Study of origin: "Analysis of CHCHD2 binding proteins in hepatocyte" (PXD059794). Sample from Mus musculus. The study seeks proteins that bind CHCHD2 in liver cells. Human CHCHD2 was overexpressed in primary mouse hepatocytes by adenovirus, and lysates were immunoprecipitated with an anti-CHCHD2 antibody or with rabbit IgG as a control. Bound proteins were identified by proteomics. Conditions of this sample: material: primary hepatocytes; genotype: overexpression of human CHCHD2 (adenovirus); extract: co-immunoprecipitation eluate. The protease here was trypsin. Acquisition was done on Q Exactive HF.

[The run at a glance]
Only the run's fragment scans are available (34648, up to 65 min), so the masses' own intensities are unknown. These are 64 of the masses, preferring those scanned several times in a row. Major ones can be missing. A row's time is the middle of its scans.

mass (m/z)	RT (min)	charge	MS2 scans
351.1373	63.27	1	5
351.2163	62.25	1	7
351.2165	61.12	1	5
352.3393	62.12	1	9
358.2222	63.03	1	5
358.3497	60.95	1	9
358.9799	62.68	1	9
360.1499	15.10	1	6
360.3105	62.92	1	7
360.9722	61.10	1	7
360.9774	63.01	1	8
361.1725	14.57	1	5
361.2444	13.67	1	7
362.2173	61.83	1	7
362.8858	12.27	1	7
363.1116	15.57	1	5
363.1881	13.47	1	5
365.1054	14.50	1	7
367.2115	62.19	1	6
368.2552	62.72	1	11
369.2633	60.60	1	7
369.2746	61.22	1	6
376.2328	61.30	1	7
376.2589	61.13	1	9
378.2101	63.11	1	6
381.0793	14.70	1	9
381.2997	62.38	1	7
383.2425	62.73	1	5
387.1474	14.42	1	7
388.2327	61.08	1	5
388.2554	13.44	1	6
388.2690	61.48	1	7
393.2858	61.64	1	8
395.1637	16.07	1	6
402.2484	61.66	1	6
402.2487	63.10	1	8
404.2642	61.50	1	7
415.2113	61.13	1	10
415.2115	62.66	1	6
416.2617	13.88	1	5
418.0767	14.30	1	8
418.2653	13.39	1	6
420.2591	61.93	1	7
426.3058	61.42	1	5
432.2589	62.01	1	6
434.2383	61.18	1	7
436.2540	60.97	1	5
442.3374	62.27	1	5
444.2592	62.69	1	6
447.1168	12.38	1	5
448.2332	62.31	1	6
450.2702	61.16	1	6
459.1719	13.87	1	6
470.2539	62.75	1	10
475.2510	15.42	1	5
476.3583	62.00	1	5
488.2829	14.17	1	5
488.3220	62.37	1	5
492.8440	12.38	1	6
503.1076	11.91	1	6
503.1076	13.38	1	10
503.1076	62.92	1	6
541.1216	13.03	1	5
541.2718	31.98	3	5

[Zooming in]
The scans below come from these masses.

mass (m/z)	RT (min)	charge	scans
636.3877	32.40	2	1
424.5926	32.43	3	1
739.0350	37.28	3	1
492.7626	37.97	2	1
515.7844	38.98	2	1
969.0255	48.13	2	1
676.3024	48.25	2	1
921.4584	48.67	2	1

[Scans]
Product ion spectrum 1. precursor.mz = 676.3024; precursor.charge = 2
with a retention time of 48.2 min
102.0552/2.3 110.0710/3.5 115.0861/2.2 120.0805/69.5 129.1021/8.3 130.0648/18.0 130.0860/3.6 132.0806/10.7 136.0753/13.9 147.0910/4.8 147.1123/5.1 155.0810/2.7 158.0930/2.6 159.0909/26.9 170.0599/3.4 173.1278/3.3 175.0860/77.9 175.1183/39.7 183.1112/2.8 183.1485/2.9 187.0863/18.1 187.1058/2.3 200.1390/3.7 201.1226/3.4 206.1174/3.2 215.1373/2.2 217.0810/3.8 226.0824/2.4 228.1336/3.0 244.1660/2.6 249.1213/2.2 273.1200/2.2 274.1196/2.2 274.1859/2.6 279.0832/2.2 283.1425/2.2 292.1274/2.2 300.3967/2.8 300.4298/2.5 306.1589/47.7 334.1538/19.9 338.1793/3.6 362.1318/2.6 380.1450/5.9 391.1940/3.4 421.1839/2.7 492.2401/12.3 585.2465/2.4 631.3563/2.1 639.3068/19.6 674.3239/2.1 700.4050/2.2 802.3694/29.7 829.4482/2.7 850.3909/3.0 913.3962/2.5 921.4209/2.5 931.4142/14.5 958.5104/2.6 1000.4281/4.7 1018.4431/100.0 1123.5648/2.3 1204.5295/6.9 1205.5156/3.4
Fragment annotation:
m/z 1018.4431: y8
m/z 120.0805: imm. F
m/z 306.1589: a2
m/z 175.1183: y1
m/z 802.3694: y6
m/z 159.0909: imm. W
m/z 334.1538: b2
m/z 639.3068: y5
m/z 931.4142: y7
m/z 136.0753: imm. Y
m/z 492.2401: y4
m/z 1204.5295: y9
m/z 380.1450: int(SEY)
m/z 1000.4281: y8-H2O
m/z 217.0810: int(SE)
m/z 391.1940: y3
m/z 421.1839: b3
m/z 362.1318: int(SEY-H2O)
m/z 158.0930: y1-NH3
m/z 913.3962: y7-H2O
m/z 102.0552: imm. E
m/z 249.1213: int(FT)
m/z 273.1200: y2-NH3
m/z 274.1196: int(WS)
Rank 1: FWSEYFTTDR, probability 99%

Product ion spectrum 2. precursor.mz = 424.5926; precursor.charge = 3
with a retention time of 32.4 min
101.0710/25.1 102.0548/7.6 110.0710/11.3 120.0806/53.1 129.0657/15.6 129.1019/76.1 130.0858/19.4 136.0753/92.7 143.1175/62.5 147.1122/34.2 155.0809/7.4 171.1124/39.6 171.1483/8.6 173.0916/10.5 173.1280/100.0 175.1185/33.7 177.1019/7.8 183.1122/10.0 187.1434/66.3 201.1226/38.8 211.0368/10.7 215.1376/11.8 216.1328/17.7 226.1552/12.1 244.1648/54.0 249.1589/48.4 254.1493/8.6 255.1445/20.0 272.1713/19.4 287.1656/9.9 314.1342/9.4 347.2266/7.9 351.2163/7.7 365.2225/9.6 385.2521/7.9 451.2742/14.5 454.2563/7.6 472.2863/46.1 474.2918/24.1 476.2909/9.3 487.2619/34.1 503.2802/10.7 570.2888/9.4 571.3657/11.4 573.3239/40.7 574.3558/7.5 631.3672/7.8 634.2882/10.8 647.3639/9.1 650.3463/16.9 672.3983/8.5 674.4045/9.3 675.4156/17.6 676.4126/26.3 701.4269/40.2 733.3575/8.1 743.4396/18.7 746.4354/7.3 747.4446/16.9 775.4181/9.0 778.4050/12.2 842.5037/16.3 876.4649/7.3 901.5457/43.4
Fragment annotation:
m/z 701.4269: b7
m/z 175.1185: y1
m/z 216.1328: b2
m/z 571.3657: y5
m/z 672.3983: y6
m/z 351.2163: b7²⁺
Rank 1: KSVLATTPVSLR, probability 80%; or something unlisted, probability 20%

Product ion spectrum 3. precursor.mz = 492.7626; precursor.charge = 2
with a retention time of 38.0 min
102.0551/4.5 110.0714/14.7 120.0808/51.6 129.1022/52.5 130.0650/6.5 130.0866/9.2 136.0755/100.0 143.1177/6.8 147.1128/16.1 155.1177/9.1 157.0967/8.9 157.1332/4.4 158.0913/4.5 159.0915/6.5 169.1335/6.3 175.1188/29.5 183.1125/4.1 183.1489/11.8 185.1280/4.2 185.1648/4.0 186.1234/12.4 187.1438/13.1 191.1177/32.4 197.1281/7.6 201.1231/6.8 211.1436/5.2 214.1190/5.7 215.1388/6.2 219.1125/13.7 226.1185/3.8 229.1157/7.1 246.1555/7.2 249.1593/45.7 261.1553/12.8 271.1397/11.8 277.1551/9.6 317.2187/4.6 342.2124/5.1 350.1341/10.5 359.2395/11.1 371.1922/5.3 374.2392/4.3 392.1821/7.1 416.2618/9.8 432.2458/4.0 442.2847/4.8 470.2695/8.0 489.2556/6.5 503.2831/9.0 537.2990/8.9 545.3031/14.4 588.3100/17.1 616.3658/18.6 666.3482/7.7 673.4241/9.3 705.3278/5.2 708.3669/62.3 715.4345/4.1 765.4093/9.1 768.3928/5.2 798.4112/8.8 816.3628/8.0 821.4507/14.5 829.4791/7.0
Fragment annotation: none
Rank 1: none found
A peptide near this m/z would explain some peaks: GVNVLADAVK/2 at m/z 493.29, with y1 147.1128, b2 157.0967, b3 271.1397, y3 317.2187, y4 432.2458, y5 503.2831, y6 616.3658, y7 715.4345, y8 829.4791

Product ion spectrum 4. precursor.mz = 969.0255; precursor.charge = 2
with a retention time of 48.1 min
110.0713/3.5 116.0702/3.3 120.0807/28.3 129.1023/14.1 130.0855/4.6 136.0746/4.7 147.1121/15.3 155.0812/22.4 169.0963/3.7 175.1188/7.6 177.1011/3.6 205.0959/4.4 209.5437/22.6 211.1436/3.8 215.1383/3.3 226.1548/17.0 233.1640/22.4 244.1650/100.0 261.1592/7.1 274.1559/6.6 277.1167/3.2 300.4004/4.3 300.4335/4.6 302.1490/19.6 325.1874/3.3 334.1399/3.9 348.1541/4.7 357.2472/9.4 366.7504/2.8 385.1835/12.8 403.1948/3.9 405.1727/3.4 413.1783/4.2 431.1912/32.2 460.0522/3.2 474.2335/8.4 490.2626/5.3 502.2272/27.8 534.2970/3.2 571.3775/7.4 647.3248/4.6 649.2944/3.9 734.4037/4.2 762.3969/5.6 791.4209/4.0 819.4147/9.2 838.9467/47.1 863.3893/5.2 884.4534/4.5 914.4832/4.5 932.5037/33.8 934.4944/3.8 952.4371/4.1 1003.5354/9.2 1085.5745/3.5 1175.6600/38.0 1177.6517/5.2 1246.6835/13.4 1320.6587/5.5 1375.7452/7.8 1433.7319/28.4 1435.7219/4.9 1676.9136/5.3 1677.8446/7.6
Fragment annotation:
m/z 244.1650: y2
m/z 838.9467: y15²⁺
m/z 1175.6600: y10
m/z 431.1912: int(PGFE)
m/z 120.0807: imm. F
m/z 502.2272: int(PGFEA)
m/z 233.1640: a2
m/z 155.0812: int(PG)
m/z 302.1490: int(PGF)
m/z 226.1548: y2-H2O
m/z 147.1121: y1
m/z 129.1023: y1-H2O
m/z 1246.6835: y11
m/z 357.2472: y3
m/z 1375.7452: y12
m/z 571.3775: y5
m/z 261.1592: b2
m/z 762.3969: b7
m/z 1676.9136: y15
m/z 490.2626: int(PTYK)
m/z 348.1541: int(FEA)
m/z 136.0746: imm. Y
m/z 130.0855: y1-NH3
m/z 205.0959: int(GF)
m/z 334.1399: int(GFE)
m/z 211.1436: int(LP)
m/z 169.0963: int(AP)
m/z 177.1011: int(GF-CO)
m/z 405.1727: int(GFEA)
m/z 215.1383: int(TL)
m/z 277.1167: int(FE)
Rank 1: FLPGFEAPTYKDTLLPK, probability 99%

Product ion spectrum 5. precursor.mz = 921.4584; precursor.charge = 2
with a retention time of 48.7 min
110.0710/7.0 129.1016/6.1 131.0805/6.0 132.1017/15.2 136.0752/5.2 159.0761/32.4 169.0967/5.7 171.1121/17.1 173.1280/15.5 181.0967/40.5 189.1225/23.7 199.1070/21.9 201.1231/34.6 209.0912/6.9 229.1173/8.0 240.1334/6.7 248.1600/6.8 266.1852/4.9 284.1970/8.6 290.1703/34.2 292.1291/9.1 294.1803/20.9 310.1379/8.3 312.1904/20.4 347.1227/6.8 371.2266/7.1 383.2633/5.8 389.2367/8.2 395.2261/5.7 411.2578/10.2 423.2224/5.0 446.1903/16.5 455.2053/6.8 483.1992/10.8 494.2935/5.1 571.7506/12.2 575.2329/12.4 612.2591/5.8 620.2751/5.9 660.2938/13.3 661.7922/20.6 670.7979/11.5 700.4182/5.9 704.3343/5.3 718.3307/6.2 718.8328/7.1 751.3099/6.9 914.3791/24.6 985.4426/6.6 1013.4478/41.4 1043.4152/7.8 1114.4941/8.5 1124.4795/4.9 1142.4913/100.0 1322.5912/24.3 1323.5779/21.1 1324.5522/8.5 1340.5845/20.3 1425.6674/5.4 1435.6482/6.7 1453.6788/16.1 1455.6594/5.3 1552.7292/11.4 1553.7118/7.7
Fragment annotation:
m/z 1142.4913: b10
m/z 1013.4478: b9
m/z 181.0967: int(PT-H2O)
m/z 201.1231: int(VT)
m/z 290.1703: y3
m/z 159.0761: int(TG)
m/z 914.3791: b8
m/z 1322.5912: b12-H2O
m/z 189.1225: y2
m/z 199.1070: int(PT)
m/z 1323.5779: b12-NH3
m/z 294.1803: int(PTI-H2O)
m/z 661.7922: b12-H2O²⁺
m/z 312.1904: int(PTI)
m/z 1340.5845: b12
m/z 171.1121: y2-H2O
m/z 1453.6788: b13
m/z 173.1280: int(VT-CO)
m/z 132.1017: y1
m/z 660.2938: int(PGNYVE)
m/z 571.7506: b10²⁺
m/z 670.7979: b12²⁺
m/z 1552.7292: b14
m/z 483.1992: b4
m/z 411.2578: int(PTIV)
m/z 1114.4941: a10
m/z 389.2367: y4
m/z 229.1173: int(VE)
m/z 371.2266: y4-H2O
m/z 718.8328: b13-NH3²⁺
m/z 110.0710: imm. H
m/z 751.3099: b7
m/z 455.2053: a4
m/z 1435.6482: b13-H2O
m/z 718.3307: b13-H2O²⁺
m/z 131.0805: int(TG-CO)
m/z 700.4182: y7
m/z 620.2751: b11²⁺
m/z 136.0752: imm. Y
m/z 1124.4795: b10-H2O
Rank 1: VMDHPGNYVEPTIVTGL, probability 99%

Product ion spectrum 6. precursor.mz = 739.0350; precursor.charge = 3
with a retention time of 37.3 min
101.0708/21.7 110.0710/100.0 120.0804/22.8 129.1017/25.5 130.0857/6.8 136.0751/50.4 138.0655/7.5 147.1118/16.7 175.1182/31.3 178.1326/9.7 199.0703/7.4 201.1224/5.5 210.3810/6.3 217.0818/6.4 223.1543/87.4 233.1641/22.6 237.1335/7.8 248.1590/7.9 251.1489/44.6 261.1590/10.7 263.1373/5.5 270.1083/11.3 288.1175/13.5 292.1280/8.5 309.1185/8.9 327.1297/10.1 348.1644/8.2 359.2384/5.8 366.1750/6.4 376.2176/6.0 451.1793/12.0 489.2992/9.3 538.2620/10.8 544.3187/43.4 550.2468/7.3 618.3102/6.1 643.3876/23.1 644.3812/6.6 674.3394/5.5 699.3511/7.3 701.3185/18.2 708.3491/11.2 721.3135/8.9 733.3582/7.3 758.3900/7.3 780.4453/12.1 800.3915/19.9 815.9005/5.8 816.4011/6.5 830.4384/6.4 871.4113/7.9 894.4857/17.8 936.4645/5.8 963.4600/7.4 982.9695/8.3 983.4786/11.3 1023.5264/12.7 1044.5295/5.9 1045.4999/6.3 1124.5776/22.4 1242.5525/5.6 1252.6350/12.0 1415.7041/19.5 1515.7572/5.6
Fragment annotation:
m/z 110.0710: imm. H
m/z 223.1543: a2
m/z 136.0751: imm. Y
m/z 251.1489: b2
m/z 544.3187: y5
m/z 175.1182: y1
m/z 643.3876: y6
m/z 1124.5776: y10
m/z 101.0708: imm. Q
m/z 800.3915: b7
m/z 1415.7041: y12
m/z 701.3185: b6
m/z 894.4857: y8
m/z 288.1175: int(DTA)
m/z 1023.5264: y9
m/z 780.4453: y7
m/z 1252.6350: y11
m/z 451.1793: int(DTAY)
m/z 270.1083: int(DTA-H2O)
m/z 983.4786: y17²⁺+i
m/z 708.3491: y12²⁺
m/z 538.2620: b5
m/z 292.1280: int(YQ)
m/z 982.9695: y17²⁺
m/z 348.1644: b3-H2O
m/z 237.1335: int(HV)
m/z 963.4600: b8
m/z 199.0703: int(DT-H2O)
m/z 733.3582: parent-NH3³⁺
m/z 699.3511: y12-H2O²⁺
m/z 217.0818: int(DT)
m/z 366.1750: b3
m/z 618.3102: y11-NH3²⁺
m/z 359.2384: y3
m/z 263.1373: int(YV)
Rank 1: HIDTAYVYQTENHVGQAIR, probability 99%

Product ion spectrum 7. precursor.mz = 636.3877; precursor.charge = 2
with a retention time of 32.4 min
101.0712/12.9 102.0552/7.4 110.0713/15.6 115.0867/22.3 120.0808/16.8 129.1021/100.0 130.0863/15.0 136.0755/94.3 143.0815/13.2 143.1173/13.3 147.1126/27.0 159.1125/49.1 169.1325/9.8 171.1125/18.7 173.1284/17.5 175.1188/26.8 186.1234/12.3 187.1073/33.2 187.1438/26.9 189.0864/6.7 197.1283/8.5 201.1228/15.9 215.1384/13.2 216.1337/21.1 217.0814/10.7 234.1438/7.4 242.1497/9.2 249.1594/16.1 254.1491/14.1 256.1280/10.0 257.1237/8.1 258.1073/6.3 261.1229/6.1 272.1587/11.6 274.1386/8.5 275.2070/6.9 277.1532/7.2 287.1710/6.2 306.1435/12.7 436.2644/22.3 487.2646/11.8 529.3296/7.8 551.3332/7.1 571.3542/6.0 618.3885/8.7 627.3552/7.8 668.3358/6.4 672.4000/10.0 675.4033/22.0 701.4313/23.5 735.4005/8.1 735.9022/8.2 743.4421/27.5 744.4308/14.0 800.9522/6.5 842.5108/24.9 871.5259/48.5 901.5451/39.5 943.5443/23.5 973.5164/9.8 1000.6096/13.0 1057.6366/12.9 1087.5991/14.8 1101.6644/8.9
Fragment annotation: none
Rank 1: unknown

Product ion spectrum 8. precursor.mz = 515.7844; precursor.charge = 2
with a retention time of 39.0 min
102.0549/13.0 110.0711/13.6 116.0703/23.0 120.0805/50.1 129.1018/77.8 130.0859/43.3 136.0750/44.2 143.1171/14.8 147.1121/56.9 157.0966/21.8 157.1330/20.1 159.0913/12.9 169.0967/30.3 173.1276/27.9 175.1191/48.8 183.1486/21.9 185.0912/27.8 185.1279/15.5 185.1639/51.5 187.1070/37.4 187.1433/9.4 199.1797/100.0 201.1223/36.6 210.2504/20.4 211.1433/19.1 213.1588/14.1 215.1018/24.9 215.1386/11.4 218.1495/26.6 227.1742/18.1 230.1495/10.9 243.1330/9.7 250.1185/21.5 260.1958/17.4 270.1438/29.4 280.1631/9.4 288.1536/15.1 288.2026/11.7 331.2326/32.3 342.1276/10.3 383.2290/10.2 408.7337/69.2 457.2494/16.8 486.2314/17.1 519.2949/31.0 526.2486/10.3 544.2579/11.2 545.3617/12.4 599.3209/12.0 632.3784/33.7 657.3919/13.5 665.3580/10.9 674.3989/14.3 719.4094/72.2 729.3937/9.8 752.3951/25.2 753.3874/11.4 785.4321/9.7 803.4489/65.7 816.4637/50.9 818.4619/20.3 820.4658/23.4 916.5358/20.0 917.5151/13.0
Fragment annotation:
m/z 129.1018: y1-H2O
m/z 719.4094: y7
m/z 408.7337: y8²⁺
m/z 147.1121: y1
m/z 816.4637: y8
m/z 130.0859: y1-NH3
m/z 187.1070: a2
m/z 201.1223: y2-NH3
m/z 632.3784: y6
m/z 331.2326: y3
m/z 519.2949: y5
m/z 218.1495: y2
m/z 215.1018: b2
m/z 599.3209: int(PSLGMI)
Rank 1: VDPSLGMIAK, probability 99%

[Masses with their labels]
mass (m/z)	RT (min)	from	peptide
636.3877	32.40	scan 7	unknown
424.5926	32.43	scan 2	KSVLATTPVSLR (uncertain)
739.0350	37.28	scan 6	HIDTAYVYQTENHVGQAIR
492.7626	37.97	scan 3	unknown
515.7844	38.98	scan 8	VDPSLGMIAK
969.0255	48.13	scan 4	FLPGFEAPTYKDTLLPK
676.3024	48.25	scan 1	FWSEYFTTDR
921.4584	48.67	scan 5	VMDHPGNYVEPTIVTGL